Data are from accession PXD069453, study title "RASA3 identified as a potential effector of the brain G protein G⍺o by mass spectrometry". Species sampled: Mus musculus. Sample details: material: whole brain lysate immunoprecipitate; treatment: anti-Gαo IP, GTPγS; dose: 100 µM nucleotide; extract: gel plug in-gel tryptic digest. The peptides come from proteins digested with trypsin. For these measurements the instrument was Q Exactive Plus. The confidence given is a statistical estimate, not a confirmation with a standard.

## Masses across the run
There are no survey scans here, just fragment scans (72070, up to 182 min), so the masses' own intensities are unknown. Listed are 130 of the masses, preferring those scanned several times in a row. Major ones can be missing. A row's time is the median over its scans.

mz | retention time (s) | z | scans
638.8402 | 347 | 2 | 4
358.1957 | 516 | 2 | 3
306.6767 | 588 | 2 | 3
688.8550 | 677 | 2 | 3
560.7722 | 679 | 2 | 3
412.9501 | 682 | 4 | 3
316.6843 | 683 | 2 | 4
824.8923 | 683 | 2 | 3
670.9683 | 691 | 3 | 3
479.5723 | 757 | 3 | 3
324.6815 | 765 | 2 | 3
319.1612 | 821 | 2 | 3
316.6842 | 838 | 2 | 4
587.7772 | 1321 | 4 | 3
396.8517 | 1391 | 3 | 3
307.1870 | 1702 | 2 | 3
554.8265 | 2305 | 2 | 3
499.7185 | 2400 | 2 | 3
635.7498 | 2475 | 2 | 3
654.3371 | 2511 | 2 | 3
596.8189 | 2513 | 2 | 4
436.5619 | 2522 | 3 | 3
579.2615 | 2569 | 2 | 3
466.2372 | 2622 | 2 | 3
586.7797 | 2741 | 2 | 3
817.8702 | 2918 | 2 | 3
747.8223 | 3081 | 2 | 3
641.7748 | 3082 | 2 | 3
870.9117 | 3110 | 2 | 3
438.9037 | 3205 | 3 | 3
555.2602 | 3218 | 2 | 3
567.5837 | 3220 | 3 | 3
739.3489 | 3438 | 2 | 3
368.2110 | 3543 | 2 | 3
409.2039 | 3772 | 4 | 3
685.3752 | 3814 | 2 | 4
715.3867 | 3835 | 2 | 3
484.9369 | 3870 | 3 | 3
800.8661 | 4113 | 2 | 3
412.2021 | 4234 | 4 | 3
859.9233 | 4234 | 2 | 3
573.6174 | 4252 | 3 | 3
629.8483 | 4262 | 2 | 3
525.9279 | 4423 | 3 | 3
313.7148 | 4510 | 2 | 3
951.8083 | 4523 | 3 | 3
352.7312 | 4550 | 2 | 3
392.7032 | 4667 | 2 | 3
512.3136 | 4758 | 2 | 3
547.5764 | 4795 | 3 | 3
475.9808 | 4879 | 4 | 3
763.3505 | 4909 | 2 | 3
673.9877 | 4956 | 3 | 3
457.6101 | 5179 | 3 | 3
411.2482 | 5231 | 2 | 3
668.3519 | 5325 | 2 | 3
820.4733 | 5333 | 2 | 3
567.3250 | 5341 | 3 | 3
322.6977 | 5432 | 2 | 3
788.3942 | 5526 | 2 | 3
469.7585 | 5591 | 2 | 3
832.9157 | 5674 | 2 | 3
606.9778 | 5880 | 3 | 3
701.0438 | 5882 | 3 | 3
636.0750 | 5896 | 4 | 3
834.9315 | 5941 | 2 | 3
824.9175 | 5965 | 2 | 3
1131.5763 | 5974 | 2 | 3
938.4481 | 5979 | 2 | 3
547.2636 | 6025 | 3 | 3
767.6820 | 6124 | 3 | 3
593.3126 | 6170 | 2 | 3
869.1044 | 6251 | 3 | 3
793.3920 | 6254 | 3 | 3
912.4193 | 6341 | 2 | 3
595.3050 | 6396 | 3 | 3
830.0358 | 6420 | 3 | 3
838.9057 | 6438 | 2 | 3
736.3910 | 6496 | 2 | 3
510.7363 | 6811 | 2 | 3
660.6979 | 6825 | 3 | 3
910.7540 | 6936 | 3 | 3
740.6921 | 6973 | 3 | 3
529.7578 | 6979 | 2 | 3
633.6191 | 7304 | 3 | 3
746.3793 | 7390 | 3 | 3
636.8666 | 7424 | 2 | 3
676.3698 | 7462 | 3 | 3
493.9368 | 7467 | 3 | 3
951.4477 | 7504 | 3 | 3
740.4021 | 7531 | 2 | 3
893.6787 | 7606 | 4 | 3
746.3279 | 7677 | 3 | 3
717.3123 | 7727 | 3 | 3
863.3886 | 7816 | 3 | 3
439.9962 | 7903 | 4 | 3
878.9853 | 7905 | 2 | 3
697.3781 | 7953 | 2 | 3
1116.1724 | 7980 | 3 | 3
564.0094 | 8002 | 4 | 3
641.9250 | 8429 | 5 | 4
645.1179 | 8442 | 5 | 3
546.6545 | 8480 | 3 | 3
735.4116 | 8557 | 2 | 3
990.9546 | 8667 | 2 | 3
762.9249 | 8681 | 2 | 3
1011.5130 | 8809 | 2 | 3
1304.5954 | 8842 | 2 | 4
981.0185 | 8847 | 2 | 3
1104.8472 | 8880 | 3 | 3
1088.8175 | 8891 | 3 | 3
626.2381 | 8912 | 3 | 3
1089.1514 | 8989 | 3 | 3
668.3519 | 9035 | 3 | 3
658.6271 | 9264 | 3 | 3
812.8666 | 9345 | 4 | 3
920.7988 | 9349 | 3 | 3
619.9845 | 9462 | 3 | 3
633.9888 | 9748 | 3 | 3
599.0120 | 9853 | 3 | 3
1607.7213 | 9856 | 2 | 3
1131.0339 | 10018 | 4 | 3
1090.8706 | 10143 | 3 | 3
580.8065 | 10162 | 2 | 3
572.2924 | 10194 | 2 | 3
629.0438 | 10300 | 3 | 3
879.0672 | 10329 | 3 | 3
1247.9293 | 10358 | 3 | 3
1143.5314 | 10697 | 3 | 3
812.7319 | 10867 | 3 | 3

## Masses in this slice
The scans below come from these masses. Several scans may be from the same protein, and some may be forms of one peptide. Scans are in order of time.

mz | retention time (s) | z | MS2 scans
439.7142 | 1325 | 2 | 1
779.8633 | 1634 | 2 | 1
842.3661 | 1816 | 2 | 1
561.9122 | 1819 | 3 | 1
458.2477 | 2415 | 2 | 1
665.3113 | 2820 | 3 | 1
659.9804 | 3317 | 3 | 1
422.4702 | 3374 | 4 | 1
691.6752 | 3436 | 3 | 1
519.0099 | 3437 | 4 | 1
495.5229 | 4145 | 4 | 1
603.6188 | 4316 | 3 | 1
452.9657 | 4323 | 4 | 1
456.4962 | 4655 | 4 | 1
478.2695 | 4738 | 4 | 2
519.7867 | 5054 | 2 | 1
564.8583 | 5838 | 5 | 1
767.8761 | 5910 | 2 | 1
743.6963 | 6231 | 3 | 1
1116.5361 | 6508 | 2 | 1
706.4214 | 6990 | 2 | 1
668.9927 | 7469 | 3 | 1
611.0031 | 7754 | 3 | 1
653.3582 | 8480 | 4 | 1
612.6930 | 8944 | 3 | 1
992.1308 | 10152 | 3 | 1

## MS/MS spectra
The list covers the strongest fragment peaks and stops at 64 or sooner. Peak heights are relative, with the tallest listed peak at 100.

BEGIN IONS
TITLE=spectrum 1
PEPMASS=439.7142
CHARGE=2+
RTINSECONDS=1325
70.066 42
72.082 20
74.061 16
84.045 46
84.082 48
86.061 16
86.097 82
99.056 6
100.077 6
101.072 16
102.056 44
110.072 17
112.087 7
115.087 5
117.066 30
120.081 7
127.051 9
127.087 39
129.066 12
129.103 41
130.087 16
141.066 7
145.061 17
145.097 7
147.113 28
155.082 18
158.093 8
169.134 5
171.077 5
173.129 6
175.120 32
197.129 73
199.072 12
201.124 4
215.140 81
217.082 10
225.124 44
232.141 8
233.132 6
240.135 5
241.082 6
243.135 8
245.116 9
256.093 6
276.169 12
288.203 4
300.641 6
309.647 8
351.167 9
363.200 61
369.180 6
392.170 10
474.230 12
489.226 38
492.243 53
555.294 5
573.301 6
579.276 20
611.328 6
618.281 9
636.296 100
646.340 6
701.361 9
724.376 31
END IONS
Best hit: ELGSESTR, probability 99%
Interpreted peaks:
- 175.120: y1
- 276.169: y2
- 363.200: y3
- 492.243: y4
- 579.276: y5
- 636.296: y6
- 243.135: b2
- 158.093: y1-NH3
- 474.230: y4-H2O
- 618.281: y6-H2O
- 309.647: y6-H2O++
- 225.124: b2-H2O
- 369.180: b4-H2O
- 102.056: a1
- 215.140: a2
- 117.066: int(GS-CO)
- 127.051: int(GS-H2O)
- 145.061: int(GS)
- 199.072: int(SE-H2O)
- 217.082: int(SE)
- 74.061: imm T
- 84.045: imm E-H2O
- 86.097: imm L/I
- 112.087: imm R-NH3

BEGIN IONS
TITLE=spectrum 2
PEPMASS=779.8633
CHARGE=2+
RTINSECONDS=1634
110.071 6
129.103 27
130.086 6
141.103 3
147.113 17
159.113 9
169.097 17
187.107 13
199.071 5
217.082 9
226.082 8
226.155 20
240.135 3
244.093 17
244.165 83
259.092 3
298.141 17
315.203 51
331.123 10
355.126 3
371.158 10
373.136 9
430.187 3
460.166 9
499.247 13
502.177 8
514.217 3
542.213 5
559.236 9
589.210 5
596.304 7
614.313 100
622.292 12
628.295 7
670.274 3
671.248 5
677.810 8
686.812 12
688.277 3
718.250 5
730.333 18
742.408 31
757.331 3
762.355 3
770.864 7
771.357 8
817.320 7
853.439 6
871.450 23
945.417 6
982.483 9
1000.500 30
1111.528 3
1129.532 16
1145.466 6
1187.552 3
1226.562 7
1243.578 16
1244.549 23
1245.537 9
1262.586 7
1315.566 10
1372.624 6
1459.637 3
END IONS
Best hit: VSENEEEKPSDAPK, probability 99%
Interpreted peaks:
- 147.113: y1
- 244.165: y2
- 315.203: y3
- 614.313: y6
- 742.408: y7
- 871.450: y8
- 1000.500: y9
- 1129.532: y10
- 1243.578: y11
- 622.292: y11++
- 1372.624: y12
- 686.812: y12++
- 1459.637: y13
- 730.333: y13++
- 187.107: b2
- 430.187: b4
- 559.236: b5
- 688.277: b6
- 817.320: b7
- 945.417: b8
- 1315.566: b12
- 129.103: y1-H2O
- 130.086: y1-NH3
- 226.155: y2-H2O
- 499.247: y5-H2O
- 596.304: y6-H2O
- 853.439: y8-H2O
- 982.483: y9-H2O
- 1111.528: y10-H2O
- 1226.562: y11-NH3
- 677.810: y12-H2O++
- 169.097: b2-H2O
- 298.141: b3-H2O
- 542.213: b5-NH3
- 670.274: b6-H2O
- 671.248: b6-NH3
- 159.113: a2
- 770.864: p-H2O++
- 771.357: p-NH3++
- 199.071: int(SE-H2O)
- 217.082: int(SE)
- 226.082: int(EN-H2O)
- 244.093: int(EN)
- 259.092: int(EE)
- 331.123: int(SEN)
- 355.126: int(ENE-H2O)
- 371.158: int(PSDA)
- 373.136: int(ENE)
- 460.166: int(SENE)
- 502.177: int(ENEE)

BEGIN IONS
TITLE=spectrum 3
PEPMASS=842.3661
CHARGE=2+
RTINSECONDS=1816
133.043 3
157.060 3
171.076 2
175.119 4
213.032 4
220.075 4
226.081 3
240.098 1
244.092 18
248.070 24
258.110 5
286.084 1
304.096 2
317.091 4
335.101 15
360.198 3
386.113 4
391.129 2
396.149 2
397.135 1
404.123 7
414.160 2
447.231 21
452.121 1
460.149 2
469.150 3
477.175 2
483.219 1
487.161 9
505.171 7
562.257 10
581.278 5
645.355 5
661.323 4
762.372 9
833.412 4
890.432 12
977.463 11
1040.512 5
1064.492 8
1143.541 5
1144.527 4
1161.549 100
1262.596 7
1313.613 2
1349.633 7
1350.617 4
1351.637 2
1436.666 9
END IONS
Best hit: SC[Carbamidomethyl]SSTPSSGATVDSGQR, probability 99%
Interpreted peaks:
- 175.119: y1
- 360.198: y3
- 447.231: y4
- 562.257: y5
- 661.323: y6
- 762.372: y7
- 833.412: y8
- 890.432: y9
- 977.463: y10
- 1064.492: y11
- 1161.549: y12
- 581.278: y12++
- 1262.596: y13
- 1349.633: y14
- 1436.666: y15
- 248.070: b2
- 335.101: b3
- 1143.541: y12-H2O
- 1144.527: y12-NH3
- 317.091: b3-H2O
- 404.123: b4-H2O
- 505.171: b5-H2O
- 220.075: a2
- 133.043: imm C(cam)

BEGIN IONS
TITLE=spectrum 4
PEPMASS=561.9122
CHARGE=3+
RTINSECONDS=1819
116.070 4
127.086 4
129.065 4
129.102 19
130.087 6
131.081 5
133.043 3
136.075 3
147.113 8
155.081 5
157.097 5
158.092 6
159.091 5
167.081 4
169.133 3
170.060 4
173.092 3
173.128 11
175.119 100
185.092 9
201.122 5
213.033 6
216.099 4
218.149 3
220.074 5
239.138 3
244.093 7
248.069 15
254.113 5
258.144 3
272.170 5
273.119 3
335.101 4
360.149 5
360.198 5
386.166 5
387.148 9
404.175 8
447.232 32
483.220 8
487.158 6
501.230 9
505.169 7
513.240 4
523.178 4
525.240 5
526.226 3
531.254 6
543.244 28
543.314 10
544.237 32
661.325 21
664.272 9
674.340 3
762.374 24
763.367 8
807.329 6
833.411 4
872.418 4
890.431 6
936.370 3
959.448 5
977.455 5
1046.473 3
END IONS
The same neutral mass as scan 3, in a different charge state and at about the same time. The peaks in common include scan 3's y1, y3, y4, y6, y7, y8, y9 and y10.
Best hit: SC[Carbamidomethyl]SSTPSSGATVDSGQR, probability 99%
Interpreted peaks:
- 175.119: y1
- 360.198: y3
- 447.232: y4
- 661.325: y6
- 762.374: y7
- 833.411: y8
- 890.431: y9
- 977.455: y10
- 248.069: b2
- 335.101: b3
- 523.178: b5
- 158.092: y1-NH3
- 273.119: y5-NH3++
- 872.418: y9-H2O
- 959.448: y10-H2O
- 1046.473: y11-H2O
- 505.169: b5-H2O
- 220.074: a2
- 129.065: int(GA)
- 155.081: int(AT-H2O)
- 157.097: int(PS-CO)
- 167.081: int(PS-H2O)
- 173.092: int(AT)
- 173.128: int(TV-CO)
- 185.092: int(PS)
- 201.122: int(TV)
- 216.099: int(SGA)
- 501.230: int(PSSGAT)
- 133.043: imm C(cam)

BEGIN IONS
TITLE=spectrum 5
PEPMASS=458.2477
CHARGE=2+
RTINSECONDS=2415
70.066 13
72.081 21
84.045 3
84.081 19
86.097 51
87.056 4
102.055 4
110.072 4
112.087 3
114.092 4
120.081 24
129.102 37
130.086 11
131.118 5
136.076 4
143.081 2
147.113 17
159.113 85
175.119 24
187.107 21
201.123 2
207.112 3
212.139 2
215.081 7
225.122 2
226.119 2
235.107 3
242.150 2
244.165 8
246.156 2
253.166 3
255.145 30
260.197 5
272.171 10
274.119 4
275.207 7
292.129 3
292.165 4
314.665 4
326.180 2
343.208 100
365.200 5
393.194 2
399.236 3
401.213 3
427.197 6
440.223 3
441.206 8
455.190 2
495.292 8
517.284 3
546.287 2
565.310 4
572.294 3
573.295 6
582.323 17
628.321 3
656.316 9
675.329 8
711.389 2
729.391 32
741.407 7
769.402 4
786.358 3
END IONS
Best hit: SVFSGYKK, probability 90%
Interpreted peaks:
- 147.113: y1
- 275.207: y2
- 495.292: y4
- 582.323: y5
- 729.391: y6
- 365.200: y6++
- 187.107: b2
- 129.102: y1-H2O
- 130.086: y1-NH3
- 159.113: a2
- 274.119: int(FSG-H2O)
- 292.129: int(FSG)
- 455.190: int(FSGY)
- 72.081: imm V
- 84.081: imm K-NH3
- 120.081: imm F
- 136.076: imm Y

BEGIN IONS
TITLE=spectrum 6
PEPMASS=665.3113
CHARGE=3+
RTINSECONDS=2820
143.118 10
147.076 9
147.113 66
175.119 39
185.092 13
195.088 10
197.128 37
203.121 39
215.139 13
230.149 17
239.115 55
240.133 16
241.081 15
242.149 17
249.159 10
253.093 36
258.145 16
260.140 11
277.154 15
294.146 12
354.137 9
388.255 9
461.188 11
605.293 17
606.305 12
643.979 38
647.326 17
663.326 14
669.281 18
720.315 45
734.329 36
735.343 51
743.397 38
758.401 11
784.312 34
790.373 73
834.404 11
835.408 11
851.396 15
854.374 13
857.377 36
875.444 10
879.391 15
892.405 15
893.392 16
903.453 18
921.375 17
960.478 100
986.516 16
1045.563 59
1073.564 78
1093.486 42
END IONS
Best hit: RDLSSSSGLGLHDSSSNM[Oxidation]K, probability 90%
Interpreted peaks:
- 147.113: y1
- 294.146: y2
- 669.281: y6
- 784.312: y7
- 921.375: y8
- 461.188: y8++
- 790.373: b8
- 903.453: b9
- 960.478: b10
- 1073.564: b11
- 663.326: b13++
- 230.149: y2-CH4SO
- 720.315: y7-CH4SO
- 857.377: y8-CH4SO
- 1045.563: a11
- 643.979: p-CH4SO+++
- 240.133: int(SGL-H2O)
- 258.145: int(SGL)

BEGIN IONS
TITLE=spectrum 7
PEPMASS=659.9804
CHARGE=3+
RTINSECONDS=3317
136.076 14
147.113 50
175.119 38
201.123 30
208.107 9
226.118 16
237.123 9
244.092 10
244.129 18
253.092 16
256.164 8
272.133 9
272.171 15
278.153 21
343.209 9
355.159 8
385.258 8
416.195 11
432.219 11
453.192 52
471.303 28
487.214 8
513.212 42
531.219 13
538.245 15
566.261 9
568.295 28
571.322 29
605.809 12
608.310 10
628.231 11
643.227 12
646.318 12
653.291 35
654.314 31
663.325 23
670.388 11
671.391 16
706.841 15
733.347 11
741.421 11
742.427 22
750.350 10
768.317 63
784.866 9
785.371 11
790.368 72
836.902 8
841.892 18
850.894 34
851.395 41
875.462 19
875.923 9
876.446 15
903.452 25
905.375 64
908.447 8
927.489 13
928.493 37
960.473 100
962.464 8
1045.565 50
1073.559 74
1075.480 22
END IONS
Relative to scan 6, this peptide measures about 15.99 Da lighter. The peaks in common include scan 6's b8, b9, b10, b11, b13++ and y1. Shifted by that mass, divided by the ion's charge: scan 6's y2 to 278.153, y6 to 653.291, y7 to 768.317, y8 to 905.375, y8++ to 453.192.
Best hit: RDLSSSSGLGLHDSSSNMK, probability 99%
Interpreted peaks:
- 147.113: y1
- 278.153: y2
- 566.261: y5
- 653.291: y6
- 768.317: y7
- 905.375: y8
- 453.192: y8++
- 1075.480: y10
- 538.245: y10++
- 272.133: b2
- 646.318: b6
- 733.347: b7
- 790.368: b8
- 903.452: b9
- 960.473: b10
- 1073.559: b11
- 605.809: b12++
- 663.325: b13++
- 706.841: b14++
- 750.350: b15++
- 850.894: b17++
- 784.866: b16-H2O++
- 841.892: b17-H2O++
- 875.462: a9
- 1045.565: a11
- 201.123: int(LS)
- 253.092: int(HD)
- 785.371: b16-H2O++ 13C
- 851.395: b17++ 13C

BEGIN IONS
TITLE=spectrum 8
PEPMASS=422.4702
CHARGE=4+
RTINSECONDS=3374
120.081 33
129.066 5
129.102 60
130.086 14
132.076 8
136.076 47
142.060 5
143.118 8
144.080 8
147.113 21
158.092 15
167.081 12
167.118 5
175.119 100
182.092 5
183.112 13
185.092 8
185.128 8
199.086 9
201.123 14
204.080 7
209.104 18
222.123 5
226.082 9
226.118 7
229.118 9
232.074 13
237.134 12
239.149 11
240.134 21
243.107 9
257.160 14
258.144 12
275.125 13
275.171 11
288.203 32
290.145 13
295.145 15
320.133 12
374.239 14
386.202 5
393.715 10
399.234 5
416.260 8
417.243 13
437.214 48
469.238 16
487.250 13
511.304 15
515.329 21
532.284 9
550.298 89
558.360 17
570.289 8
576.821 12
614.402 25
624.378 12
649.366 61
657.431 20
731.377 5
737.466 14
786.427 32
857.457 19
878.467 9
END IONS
Best hit: KQETTNQAHVLFDR, probability 99%
Interpreted peaks:
- 175.119: y1
- 290.145: y2
- 437.214: y3
- 550.298: y4
- 649.366: y5
- 786.427: y6
- 393.715: y6++
- 857.457: y7
- 257.160: b2
- 386.202: b3
- 487.250: b4
- 158.092: y1-NH3
- 532.284: y4-H2O
- 239.149: b2-H2O
- 240.134: b2-NH3
- 120.081: b2-H2O++
- 185.092: b3-NH3++
- 469.238: b4-H2O
- 570.289: b5-H2O
- 209.104: int(AH)
- 237.134: int(HV)
- 243.107: int(NQ)

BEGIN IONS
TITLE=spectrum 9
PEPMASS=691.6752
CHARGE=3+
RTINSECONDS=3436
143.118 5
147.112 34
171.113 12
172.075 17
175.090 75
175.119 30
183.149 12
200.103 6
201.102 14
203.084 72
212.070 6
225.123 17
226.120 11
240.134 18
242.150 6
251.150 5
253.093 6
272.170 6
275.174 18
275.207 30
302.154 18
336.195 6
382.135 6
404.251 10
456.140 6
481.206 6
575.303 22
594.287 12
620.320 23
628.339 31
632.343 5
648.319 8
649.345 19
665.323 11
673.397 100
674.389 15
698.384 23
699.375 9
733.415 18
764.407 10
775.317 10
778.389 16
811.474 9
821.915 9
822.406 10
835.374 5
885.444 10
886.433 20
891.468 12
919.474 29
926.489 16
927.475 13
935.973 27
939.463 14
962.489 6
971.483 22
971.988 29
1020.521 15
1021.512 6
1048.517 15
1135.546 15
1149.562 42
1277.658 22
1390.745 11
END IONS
Best hit: MAVEDHLKTEGELSEEKK, probability 99%
Interpreted peaks:
- 147.112: y1
- 275.207: y2
- 404.251: y3
- 620.320: y5
- 733.415: y6
- 919.474: y8
- 1048.517: y9
- 1149.562: y10
- 1277.658: y11
- 1390.745: y12
- 764.407: y13++
- 821.915: y14++
- 886.433: y15++
- 935.973: y16++
- 971.483: y17++
- 203.084: b2
- 302.154: b3
- 962.489: y17-H2O++
- 175.090: a2
- 143.118: int(AV-CO)
- 171.113: int(AV)
- 251.150: int(HL)
- 253.093: int(DH)
- 382.135: int(EDH)
- 481.206: int(VEDH)
- 971.988: y17++ 13C

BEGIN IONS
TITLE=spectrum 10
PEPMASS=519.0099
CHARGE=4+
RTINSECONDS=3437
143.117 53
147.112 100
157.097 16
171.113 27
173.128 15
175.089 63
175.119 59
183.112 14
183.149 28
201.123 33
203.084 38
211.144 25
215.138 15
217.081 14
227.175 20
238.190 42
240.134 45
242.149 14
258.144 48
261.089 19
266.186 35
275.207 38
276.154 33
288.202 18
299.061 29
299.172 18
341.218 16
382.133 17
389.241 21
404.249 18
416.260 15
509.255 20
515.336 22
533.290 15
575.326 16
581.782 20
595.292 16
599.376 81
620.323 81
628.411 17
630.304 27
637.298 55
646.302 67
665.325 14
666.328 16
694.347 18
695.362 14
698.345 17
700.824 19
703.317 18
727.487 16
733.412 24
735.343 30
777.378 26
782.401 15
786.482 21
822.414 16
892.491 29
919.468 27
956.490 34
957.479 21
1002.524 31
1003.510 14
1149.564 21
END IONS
The same neutral mass as scan 9, at another charge and at about the same time. The peaks in common include scan 9's b2, y1, y2, y3, y5, y6, y8 and y10.
Best hit: MAVEDHLKTEGELSEEKK, probability 99%
Interpreted peaks:
- 147.112: y1
- 275.207: y2
- 404.249: y3
- 533.290: y4
- 620.323: y5
- 733.412: y6
- 919.468: y8
- 1149.564: y10
- 203.084: b2
- 258.144: y4-H2O++
- 175.089: a2
- 382.133: int(EDH)

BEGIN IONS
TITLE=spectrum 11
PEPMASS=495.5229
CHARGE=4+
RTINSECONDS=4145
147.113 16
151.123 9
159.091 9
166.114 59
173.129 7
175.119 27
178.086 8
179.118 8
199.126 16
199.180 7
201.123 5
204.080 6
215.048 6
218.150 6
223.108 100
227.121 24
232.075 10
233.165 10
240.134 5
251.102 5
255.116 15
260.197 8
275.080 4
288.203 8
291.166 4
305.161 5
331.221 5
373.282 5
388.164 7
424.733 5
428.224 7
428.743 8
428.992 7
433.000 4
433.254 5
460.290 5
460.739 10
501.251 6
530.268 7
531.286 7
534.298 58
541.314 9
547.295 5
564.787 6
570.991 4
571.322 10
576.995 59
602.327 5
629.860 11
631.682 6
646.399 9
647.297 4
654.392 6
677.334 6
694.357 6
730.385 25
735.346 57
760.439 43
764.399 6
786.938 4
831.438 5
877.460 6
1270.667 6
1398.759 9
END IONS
Best hit: SYKGERPTLVSTLTDRR, probability 90%
Interpreted peaks:
- 175.119: y1
- 331.221: y2
- 166.114: y2++
- 547.295: y4
- 424.733: y7++
- 629.860: y11++
- 534.298: y14+++
- 576.995: y15+++
- 433.000: y15++++
- 251.102: b2
- 602.327: b16+++
- 530.268: y4-NH3
- 831.438: y7-NH3
- 223.108: a2
- 433.254: y15++++ 13C

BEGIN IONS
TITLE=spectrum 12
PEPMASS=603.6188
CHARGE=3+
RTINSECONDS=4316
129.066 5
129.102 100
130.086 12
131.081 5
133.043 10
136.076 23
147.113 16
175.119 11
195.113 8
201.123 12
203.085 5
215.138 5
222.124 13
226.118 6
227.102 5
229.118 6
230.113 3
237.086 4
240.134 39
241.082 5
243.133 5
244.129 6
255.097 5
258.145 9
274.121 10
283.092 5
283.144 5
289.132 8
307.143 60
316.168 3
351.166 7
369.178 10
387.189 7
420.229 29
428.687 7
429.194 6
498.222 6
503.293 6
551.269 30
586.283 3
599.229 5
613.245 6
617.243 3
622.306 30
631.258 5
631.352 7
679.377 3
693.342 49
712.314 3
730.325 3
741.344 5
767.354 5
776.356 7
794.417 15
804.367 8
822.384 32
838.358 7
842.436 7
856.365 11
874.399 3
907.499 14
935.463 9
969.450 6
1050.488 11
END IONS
Best hit: EKEEDKDLEAAMLC[Carbamidomethyl]K, probability 99%
Interpreted peaks:
- 147.113: y1
- 307.143: y2
- 420.229: y3
- 551.269: y4
- 622.306: y5
- 693.342: y6
- 822.384: y7
- 935.463: y8
- 1050.488: y9
- 776.356: y13++
- 258.145: b2
- 387.189: b3
- 631.258: b5
- 129.102: y1-H2O
- 130.086: y1-NH3
- 289.132: y2-H2O
- 804.367: y7-H2O
- 767.354: y13-H2O++
- 240.134: b2-H2O
- 369.178: b3-H2O
- 498.222: b4-H2O
- 613.245: b5-H2O
- 741.344: b6-H2O
- 856.365: b7-H2O
- 428.687: b7-H2O++
- 969.450: b8-H2O
- 201.123: int(DL-CO)
- 203.085: int(AM)
- 215.138: int(LE-CO)
- 229.118: int(DL)
- 243.133: int(LE)
- 244.129: int(DK)
- 274.121: int(LC[Carbamidomethyl])
- 316.168: int(AML)
- 133.043: imm C(cam)

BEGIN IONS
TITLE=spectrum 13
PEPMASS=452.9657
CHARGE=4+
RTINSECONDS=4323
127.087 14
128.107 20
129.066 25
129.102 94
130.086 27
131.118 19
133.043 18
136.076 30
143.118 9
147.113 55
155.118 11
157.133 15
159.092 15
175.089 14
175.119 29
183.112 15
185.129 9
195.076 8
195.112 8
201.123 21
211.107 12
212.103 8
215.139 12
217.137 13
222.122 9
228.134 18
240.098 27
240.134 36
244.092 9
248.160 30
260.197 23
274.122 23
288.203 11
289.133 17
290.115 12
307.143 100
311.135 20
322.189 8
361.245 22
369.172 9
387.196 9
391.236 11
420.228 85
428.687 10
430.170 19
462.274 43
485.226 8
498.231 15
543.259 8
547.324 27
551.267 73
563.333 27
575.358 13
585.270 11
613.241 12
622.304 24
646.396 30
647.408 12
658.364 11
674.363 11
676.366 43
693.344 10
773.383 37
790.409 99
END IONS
Same neutral mass as scan 12, at another charge and at about the same time. The peaks in common include scan 12's y1, y2, y3, y4, y5 and y6.
Best hit: EKEEDKDLEAAMLC[Carbamidomethyl]K, probability 90%
Interpreted peaks:
- 147.113: y1
- 307.143: y2
- 420.228: y3
- 551.267: y4
- 622.304: y5
- 693.344: y6
- 129.102: y1-H2O
- 130.086: y1-NH3
- 289.133: y2-H2O
- 290.115: y2-NH3
- 240.134: b2-H2O
- 369.172: b3-H2O
- 613.241: b5-H2O
- 428.687: b7-H2O++
- 485.226: b8-H2O++
- 585.270: b10-H2O++
- 274.122: int(AAM)
- 133.043: imm C(cam)

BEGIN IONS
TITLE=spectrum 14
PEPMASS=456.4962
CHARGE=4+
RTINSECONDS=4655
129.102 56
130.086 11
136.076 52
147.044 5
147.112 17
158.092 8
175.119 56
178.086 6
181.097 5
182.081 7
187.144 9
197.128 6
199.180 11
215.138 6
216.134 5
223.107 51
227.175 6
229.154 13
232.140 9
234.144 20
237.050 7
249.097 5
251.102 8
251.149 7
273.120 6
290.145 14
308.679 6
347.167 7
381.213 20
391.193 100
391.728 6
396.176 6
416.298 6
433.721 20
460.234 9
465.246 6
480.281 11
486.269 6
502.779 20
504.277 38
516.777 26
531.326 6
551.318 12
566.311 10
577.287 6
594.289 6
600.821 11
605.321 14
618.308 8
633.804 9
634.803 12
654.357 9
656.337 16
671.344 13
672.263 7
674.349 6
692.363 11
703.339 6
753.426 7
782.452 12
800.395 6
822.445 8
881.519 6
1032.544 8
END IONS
Relative to scan 11, this peptide measures about 156.11 Da lighter. The peaks in common include that scan's b2 and y1. Shifted by that mass: scan 11's y4 to 391.193 (y3 here).
Best hit: SYKGERPTLVSTLTDR, probability 99%
Interpreted peaks:
- 175.119: y1
- 290.145: y2
- 391.193: y3
- 504.277: y4
- 605.321: y5
- 251.102: b2
- 460.234: b8++
- 1032.544: b9
- 516.777: b9++
- 566.311: b10++
- 158.092: y1-NH3
- 273.120: y2-NH3
- 486.269: y4-H2O
- 674.349: y6-H2O
- 181.097: b3-H2O++
- 600.821: b11-H2O++
- 223.107: a2
- 187.144: int(TL-CO)
- 197.128: int(TL-H2O)
- 215.138: int(TL)
- 136.076: imm Y

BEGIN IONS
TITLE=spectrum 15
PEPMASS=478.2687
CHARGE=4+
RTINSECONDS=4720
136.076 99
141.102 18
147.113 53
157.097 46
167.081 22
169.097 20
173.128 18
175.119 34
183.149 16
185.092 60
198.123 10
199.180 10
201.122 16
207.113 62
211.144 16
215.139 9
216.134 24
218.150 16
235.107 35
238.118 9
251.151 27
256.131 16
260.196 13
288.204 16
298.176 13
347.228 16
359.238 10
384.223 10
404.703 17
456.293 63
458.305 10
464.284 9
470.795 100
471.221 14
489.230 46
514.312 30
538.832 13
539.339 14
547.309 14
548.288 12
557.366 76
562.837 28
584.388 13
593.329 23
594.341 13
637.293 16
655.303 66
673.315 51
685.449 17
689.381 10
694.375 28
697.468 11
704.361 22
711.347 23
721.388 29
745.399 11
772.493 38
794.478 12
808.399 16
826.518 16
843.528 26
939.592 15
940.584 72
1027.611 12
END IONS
Best hit: SKGSEPSLPSPASKPISLK, probability 99%
Interpreted peaks:
- 147.113: y1
- 260.196: y2
- 347.228: y3
- 557.366: y5
- 772.493: y7
- 843.528: y8
- 940.584: y9
- 470.795: y9++
- 1027.611: y10
- 514.312: y10++
- 562.837: y11++
- 216.134: b2
- 489.230: b5
- 673.315: b7
- 198.123: b2-H2O
- 256.131: b3-NH3
- 471.221: b5-H2O
- 655.303: b7-H2O
- 141.102: int(PA-CO)
- 157.097: int(PS-CO)
- 167.081: int(PS-H2O)
- 169.097: int(PA)
- 173.128: int(SL-CO)
- 183.149: int(LP-CO)
- 185.092: int(PS)
- 201.122: int(SL)
- 211.144: int(LP)
- 298.176: int(PSL)
- 384.223: int(PASK)

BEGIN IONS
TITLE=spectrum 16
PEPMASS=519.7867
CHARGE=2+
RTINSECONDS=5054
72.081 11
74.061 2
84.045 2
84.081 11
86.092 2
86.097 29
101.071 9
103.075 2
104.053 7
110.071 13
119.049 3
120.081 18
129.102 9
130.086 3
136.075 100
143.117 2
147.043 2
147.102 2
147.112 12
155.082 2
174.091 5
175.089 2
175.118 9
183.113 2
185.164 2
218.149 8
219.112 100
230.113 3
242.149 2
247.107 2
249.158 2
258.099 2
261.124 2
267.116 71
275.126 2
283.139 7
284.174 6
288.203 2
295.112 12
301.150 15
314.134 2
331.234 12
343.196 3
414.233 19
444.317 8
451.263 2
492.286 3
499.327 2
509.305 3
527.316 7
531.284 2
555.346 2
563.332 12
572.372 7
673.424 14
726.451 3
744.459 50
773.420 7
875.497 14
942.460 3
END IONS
Best hit: YMATQLLAK, probability 99%
Interpreted peaks:
- 147.112: y1
- 218.149: y2
- 331.234: y3
- 444.317: y4
- 572.372: y5
- 673.424: y6
- 744.459: y7
- 875.497: y8
- 295.112: b2
- 129.102: y1-H2O
- 130.086: y1-NH3
- 555.346: y5-NH3
- 726.451: y7-H2O
- 267.116: a2
- 230.113: int(TQ)
- 242.149: int(QL)
- 283.139: int(ATQ-H2O)
- 301.150: int(ATQ)
- 343.196: int(TQL)
- 414.233: int(ATQL)
- 74.061: imm T
- 84.045: imm Q-NH3
- 84.081: imm K-NH3
- 86.097: imm L/I
- 101.071: imm Q
- 104.053: imm M
- 136.075: imm Y

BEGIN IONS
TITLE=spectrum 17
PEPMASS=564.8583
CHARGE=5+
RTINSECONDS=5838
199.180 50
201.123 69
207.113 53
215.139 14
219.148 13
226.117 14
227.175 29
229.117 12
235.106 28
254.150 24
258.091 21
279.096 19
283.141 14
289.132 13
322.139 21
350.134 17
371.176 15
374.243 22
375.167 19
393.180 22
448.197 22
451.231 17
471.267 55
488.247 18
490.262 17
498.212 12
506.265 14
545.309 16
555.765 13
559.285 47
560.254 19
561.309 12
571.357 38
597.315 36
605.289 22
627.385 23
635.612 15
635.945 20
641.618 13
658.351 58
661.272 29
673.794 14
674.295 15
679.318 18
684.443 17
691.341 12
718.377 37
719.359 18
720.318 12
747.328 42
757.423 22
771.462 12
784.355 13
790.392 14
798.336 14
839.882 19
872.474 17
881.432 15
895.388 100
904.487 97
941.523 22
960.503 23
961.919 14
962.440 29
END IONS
Best hit: LSAYAYDIEDGKFYC[Carbamidomethyl]KPHYC[Carbamidomethyl]YR isolated at M+1, probability 99%
Interpreted peaks:
- 498.212: y3
- 661.272: y4
- 798.336: y5
- 895.388: y6
- 448.197: y6++
- 673.794: y9++
- 747.328: y10++
- 839.882: y12++
- 560.254: y12+++
- 961.919: y14++
- 641.618: y14+++
- 679.318: y15+++
- 201.123: b2
- 506.265: b5
- 784.355: b7
- 254.150: b3-H2O
- 488.247: b5-H2O
- 322.139: int(SAY)
- 350.134: int(AYD)
- 393.180: int(SAYA)
- 674.295: y9++ 13C

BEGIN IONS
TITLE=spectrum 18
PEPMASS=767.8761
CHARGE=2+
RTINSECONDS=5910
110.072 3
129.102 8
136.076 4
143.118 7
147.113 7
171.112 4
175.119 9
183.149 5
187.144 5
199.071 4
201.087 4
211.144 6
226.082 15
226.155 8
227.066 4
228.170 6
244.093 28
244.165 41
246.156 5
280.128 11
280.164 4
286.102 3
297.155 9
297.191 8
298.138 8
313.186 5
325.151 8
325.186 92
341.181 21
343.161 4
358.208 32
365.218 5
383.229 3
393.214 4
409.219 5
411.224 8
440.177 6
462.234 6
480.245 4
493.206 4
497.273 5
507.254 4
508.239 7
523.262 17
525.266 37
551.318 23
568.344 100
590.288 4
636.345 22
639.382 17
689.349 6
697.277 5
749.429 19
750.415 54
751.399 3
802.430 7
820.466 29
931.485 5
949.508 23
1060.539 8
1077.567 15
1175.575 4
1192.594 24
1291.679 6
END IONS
Best hit: ENVDQEALLNYAR, probability 99%
Interpreted peaks:
- 175.119: y1
- 246.156: y2
- 409.219: y3
- 523.262: y4
- 636.345: y5
- 749.429: y6
- 820.466: y7
- 949.508: y8
- 1077.567: y9
- 1192.594: y10
- 244.093: b2
- 343.161: b3
- 1060.539: y9-NH3
- 1175.575: y10-NH3
- 226.082: b2-H2O
- 227.066: b2-NH3
- 325.151: b3-H2O
- 440.177: b4-H2O
- 697.277: b6-H2O
- 462.234: int(LNYA)
- 136.076: imm Y

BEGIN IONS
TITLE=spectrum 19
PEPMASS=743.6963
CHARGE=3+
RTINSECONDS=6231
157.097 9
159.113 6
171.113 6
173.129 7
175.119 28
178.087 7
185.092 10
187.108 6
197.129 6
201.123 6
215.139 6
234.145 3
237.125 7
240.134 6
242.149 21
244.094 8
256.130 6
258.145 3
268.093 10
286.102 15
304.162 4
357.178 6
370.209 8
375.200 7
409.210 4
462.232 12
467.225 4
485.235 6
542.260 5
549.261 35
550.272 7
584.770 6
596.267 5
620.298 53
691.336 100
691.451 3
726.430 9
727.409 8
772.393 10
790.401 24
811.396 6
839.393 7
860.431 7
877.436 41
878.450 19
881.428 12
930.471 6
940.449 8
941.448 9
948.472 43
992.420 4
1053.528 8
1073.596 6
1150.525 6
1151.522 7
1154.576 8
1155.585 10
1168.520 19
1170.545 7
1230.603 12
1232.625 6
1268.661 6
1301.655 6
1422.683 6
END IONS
Best hit: GALQDGPTADANGLASVAASSAER, probability 99%
Interpreted peaks:
- 175.119: y1
- 304.162: y2
- 375.200: y3
- 462.232: y4
- 549.261: y5
- 620.298: y6
- 691.336: y7
- 790.401: y8
- 877.436: y9
- 948.472: y10
- 1232.625: y13
- 242.149: b3
- 370.209: b4
- 485.235: b5
- 542.260: b6
- 811.396: b9
- 1168.520: b13
- 772.393: y8-H2O
- 930.471: y10-H2O
- 467.225: b5-H2O
- 1150.525: b13-H2O
- 159.113: int(SV-CO)
- 171.113: int(GL)
- 187.108: int(SV)
- 240.134: int(ASV-H2O)
- 244.094: int(QD)
- 256.130: int(GPT)
- 258.145: int(ASV)
- 357.178: int(LQD)
- 1151.522: b13-H2O 13C

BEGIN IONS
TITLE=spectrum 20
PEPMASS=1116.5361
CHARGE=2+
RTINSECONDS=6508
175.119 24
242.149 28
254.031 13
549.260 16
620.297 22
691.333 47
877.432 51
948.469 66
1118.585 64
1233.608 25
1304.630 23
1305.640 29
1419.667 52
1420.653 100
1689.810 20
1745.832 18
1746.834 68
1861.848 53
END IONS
Best hit: GALQDGPTADAN[Deamidated]GLASVAASSAER isolated at M+2, probability 90%
Interpreted peaks:
- 175.119: y1
- 549.260: y5
- 620.297: y6
- 691.333: y7
- 877.432: y9
- 948.469: y10
- 1118.585: y12
- 1233.608: y13
- 1304.630: y14
- 1419.667: y15
- 1745.832: y19
- 242.149: b3
- 1305.640: y14 13C
- 1746.834: y19 13C

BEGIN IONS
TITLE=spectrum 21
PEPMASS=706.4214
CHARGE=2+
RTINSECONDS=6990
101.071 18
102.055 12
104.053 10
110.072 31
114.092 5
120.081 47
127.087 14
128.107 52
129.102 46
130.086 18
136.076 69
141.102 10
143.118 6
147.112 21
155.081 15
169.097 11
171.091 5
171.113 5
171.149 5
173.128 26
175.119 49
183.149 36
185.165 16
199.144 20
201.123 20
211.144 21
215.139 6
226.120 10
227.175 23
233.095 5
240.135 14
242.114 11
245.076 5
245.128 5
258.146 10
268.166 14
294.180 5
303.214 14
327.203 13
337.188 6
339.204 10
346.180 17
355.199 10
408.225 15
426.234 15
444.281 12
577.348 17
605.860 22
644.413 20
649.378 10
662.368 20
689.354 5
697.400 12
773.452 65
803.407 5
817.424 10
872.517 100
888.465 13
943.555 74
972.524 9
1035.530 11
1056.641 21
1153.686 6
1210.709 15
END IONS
Best hit: LSGPLAVEEVLKR isolated at M+1, probability 99%
Interpreted peaks:
- 175.119: y1
- 303.214: y2
- 644.413: y5
- 773.452: y6
- 872.517: y7
- 943.555: y8
- 1056.641: y9
- 1153.686: y10
- 577.348: y10++
- 1210.709: y11
- 605.860: y11++
- 649.378: y12++
- 201.123: b2
- 258.146: b3
- 355.199: b4
- 240.135: b3-H2O
- 337.188: b4-H2O
- 173.128: a2
- 327.203: a4
- 697.400: p-NH3++
- 127.087: int(GP-CO)
- 143.118: int(AV-CO)
- 155.081: int(GP)
- 171.113: int(AV)
- 183.149: int(PL-CO)
- 211.144: int(PL)
- 242.114: int(SGP)
- 268.166: int(GPL)
- 339.204: int(GPLA)
- 102.055: imm E

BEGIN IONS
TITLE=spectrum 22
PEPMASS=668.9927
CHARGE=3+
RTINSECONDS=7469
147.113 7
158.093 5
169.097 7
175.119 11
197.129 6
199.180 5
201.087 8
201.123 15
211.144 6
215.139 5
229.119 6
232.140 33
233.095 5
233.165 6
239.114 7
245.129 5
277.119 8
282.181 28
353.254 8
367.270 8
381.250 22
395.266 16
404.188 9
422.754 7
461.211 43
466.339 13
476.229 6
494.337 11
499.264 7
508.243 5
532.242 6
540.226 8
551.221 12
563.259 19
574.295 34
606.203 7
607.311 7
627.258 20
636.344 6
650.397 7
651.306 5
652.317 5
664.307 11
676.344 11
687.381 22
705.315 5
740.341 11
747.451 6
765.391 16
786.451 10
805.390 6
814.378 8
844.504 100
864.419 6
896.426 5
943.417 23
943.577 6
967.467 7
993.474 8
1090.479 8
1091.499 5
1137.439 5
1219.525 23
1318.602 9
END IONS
Best hit: THPVSEYEFEVIIGGDGR, probability 99%
Interpreted peaks:
- 175.119: y1
- 232.140: y2
- 404.188: y4
- 461.211: y5
- 574.295: y6
- 687.381: y7
- 786.451: y8
- 239.114: b2
- 651.306: b6
- 814.378: b7
- 943.417: b8
- 1090.479: b9
- 1219.525: b10
- 1318.602: b11
- 158.093: y1-NH3

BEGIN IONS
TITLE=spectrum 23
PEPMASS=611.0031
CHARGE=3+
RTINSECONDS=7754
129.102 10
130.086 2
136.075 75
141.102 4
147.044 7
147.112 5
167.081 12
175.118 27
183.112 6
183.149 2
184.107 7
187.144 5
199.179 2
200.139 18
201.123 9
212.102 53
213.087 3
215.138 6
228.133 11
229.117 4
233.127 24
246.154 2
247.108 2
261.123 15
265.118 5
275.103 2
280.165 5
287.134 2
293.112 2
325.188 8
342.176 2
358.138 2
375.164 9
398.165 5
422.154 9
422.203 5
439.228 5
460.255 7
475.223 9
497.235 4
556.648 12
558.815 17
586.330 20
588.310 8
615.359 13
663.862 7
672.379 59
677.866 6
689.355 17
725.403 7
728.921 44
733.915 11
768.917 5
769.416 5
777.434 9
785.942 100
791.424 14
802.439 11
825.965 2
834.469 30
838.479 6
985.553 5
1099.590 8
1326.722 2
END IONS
Best hit: YPNININFLRPSQVR, probability 99%
Interpreted peaks:
- 175.118: y1
- 586.330: y5
- 558.815: y9++
- 615.359: y10++
- 672.379: y11++
- 728.921: y12++
- 785.942: y13++
- 834.469: y14++
- 556.648: y14+++
- 261.123: b2
- 375.164: b3
- 725.403: y6-NH3
- 985.553: y8-NH3
- 1099.590: y9-NH3
- 1326.722: y11-NH3
- 663.862: y11-NH3++
- 777.434: y13-NH3++
- 358.138: b3-NH3
- 233.127: a2
- 184.107: int(PN-CO)
- 200.139: int(NI-CO)
- 212.102: int(PN)
- 228.133: int(NI)
- 325.188: int(PNI)
- 342.176: int(NIN)
- 439.228: int(PNIN)
- 136.075: imm Y

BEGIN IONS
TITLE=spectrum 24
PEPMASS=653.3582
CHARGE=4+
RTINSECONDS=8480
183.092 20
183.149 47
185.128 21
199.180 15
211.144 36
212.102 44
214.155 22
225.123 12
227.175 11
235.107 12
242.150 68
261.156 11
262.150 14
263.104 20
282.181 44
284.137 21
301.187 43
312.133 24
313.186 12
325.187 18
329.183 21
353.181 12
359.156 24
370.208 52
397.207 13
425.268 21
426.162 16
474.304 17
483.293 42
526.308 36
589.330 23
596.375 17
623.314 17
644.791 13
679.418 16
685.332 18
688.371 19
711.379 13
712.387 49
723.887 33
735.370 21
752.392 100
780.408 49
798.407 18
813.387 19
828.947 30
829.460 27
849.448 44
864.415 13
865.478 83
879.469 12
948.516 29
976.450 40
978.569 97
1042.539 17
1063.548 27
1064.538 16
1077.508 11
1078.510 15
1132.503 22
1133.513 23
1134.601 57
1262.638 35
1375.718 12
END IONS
Best hit: LQQIITAADPLAIQADVHWTHIR, probability 99%
Interpreted peaks:
- 425.268: y3
- 526.308: y4
- 712.387: y5
- 849.448: y6
- 948.516: y7
- 1063.548: y8
- 1134.601: y9
- 1262.638: y10
- 1375.718: y11
- 688.371: y11++
- 723.887: y12++
- 828.947: y14++
- 242.150: b2
- 370.208: b3
- 483.293: b4
- 596.375: b5
- 623.314: y10-NH3++
- 225.123: b2-NH3
- 353.181: b3-NH3
- 679.418: b6-H2O
- 214.155: a2
- 282.181: int(PLA)
- 313.186: int(AIQ)
- 359.156: int(TAAD)
- 397.207: int(ADPL)

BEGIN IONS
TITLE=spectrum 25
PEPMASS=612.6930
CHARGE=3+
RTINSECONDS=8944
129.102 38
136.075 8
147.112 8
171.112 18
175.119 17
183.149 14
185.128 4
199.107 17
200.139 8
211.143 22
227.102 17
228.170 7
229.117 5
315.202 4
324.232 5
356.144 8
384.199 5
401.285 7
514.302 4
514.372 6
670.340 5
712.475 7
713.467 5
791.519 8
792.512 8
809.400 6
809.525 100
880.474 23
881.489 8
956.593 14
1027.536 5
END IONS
Best hit: VKSPEEPLFPTPLLLR, probability 99%
Interpreted peaks:
- 175.119: y1
- 401.285: y3
- 514.372: y4
- 712.475: y6
- 809.525: y7
- 956.593: y8
- 228.170: b2
- 315.202: b3
- 670.340: b6
- 384.199: b7++
- 880.474: b8
- 1027.536: b9
- 791.519: y7-H2O
- 211.143: b2-NH3
- 171.112: int(PT-CO)
- 199.107: int(PT)
- 227.102: int(PE)
- 356.144: int(PEE)

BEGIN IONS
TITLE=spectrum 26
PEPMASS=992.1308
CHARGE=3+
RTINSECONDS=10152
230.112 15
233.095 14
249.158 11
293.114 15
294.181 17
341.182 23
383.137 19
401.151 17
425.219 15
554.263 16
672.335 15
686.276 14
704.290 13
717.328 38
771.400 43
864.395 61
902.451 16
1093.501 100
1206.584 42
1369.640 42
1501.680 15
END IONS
Best hit: EMASVGEPDKLSMVMYLTQFYEMFK, probability 90%
Interpreted peaks:
- 294.181: y2
- 425.219: y3
- 554.263: y4
- 717.328: y5
- 864.395: y6
- 1093.501: y8
- 1206.584: y9
- 1369.640: y10
- 704.290: b7
- 401.151: b4-H2O
- 686.276: b7-H2O
- 233.095: a2
- 230.112: int(TQ)
- 293.114: int(YE)
- 341.182: int(PDK)
- 672.335: int(PDKLSM)

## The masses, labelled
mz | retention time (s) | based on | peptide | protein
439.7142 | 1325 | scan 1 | ELGSESTR | Mical3
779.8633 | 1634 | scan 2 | VSENEEEKPSDAPK | Mical3
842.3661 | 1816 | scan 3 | SC[Carbamidomethyl]SSTPSSGATVDSGQR | Mical3
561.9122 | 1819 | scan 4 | SC[Carbamidomethyl]SSTPSSGATVDSGQR | Mical3
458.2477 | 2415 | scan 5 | SVFSGYKK | Mical3
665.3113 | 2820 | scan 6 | RDLSSSSGLGLHDSSSNM[Oxidation]K | Mical3
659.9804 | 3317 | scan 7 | RDLSSSSGLGLHDSSSNMK | Mical3
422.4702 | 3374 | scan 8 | KQETTNQAHVLFDR | Mical3
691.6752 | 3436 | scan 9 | MAVEDHLKTEGELSEEKK | Mical3
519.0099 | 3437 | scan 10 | MAVEDHLKTEGELSEEKK | Mical3
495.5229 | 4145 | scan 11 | SYKGERPTLVSTLTDRR | Mical3
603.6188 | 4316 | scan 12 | EKEEDKDLEAAMLC[Carbamidomethyl]K | Mical3
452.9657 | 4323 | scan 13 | EKEEDKDLEAAMLC[Carbamidomethyl]K | Mical3
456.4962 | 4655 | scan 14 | SYKGERPTLVSTLTDR | Mical3
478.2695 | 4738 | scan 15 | SKGSEPSLPSPASKPISLK | Mical3
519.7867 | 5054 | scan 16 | YMATQLLAK | Mical3
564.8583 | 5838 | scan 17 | LSAYAYDIEDGKFYC[Carbamidomethyl]KPHYC[Carbamidomethyl]YR isolated at M+1 | Mical3
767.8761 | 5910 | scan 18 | ENVDQEALLNYAR | Mical3
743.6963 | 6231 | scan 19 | GALQDGPTADANGLASVAASSAER | Mical3
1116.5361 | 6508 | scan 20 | GALQDGPTADAN[Deamidated]GLASVAASSAER isolated at M+2 | Mical3
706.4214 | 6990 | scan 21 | LSGPLAVEEVLKR isolated at M+1 | Mical3
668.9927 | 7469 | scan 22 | THPVSEYEFEVIIGGDGR | Mical3
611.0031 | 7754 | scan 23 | YPNININFLRPSQVR | Mical3
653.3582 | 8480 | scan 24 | LQQIITAADPLAIQADVHWTHIR | Mical3
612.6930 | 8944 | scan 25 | VKSPEEPLFPTPLLLR | Mical3
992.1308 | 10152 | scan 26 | EMASVGEPDKLSMVMYLTQFYEMFK | Mical3

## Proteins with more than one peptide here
- Scans 1, 2, 3, 4, 5, 6, 7, 8, 9, 10, 11, 12, 13, 14, 15, 16, 17, 18, 19, 20, 21, 22, 23, 24, 25 and 26: 21 peptides of [F-actin]-monooxygenase MICAL3 (Mical3, Q8CJ19). These scans cover residues 5-18, 208-225, 328-340, 471-485, 600-624, 695-711, 724-732, 800-821, 843-866, 1021-1043, 1130-1143, 1185-1200, 1306-1318, 1344-1362, 1418-1436, 1635-1642, 1733-1740, 1750-1766, 1929-1946 and 1972-1986 of its 1993 residues.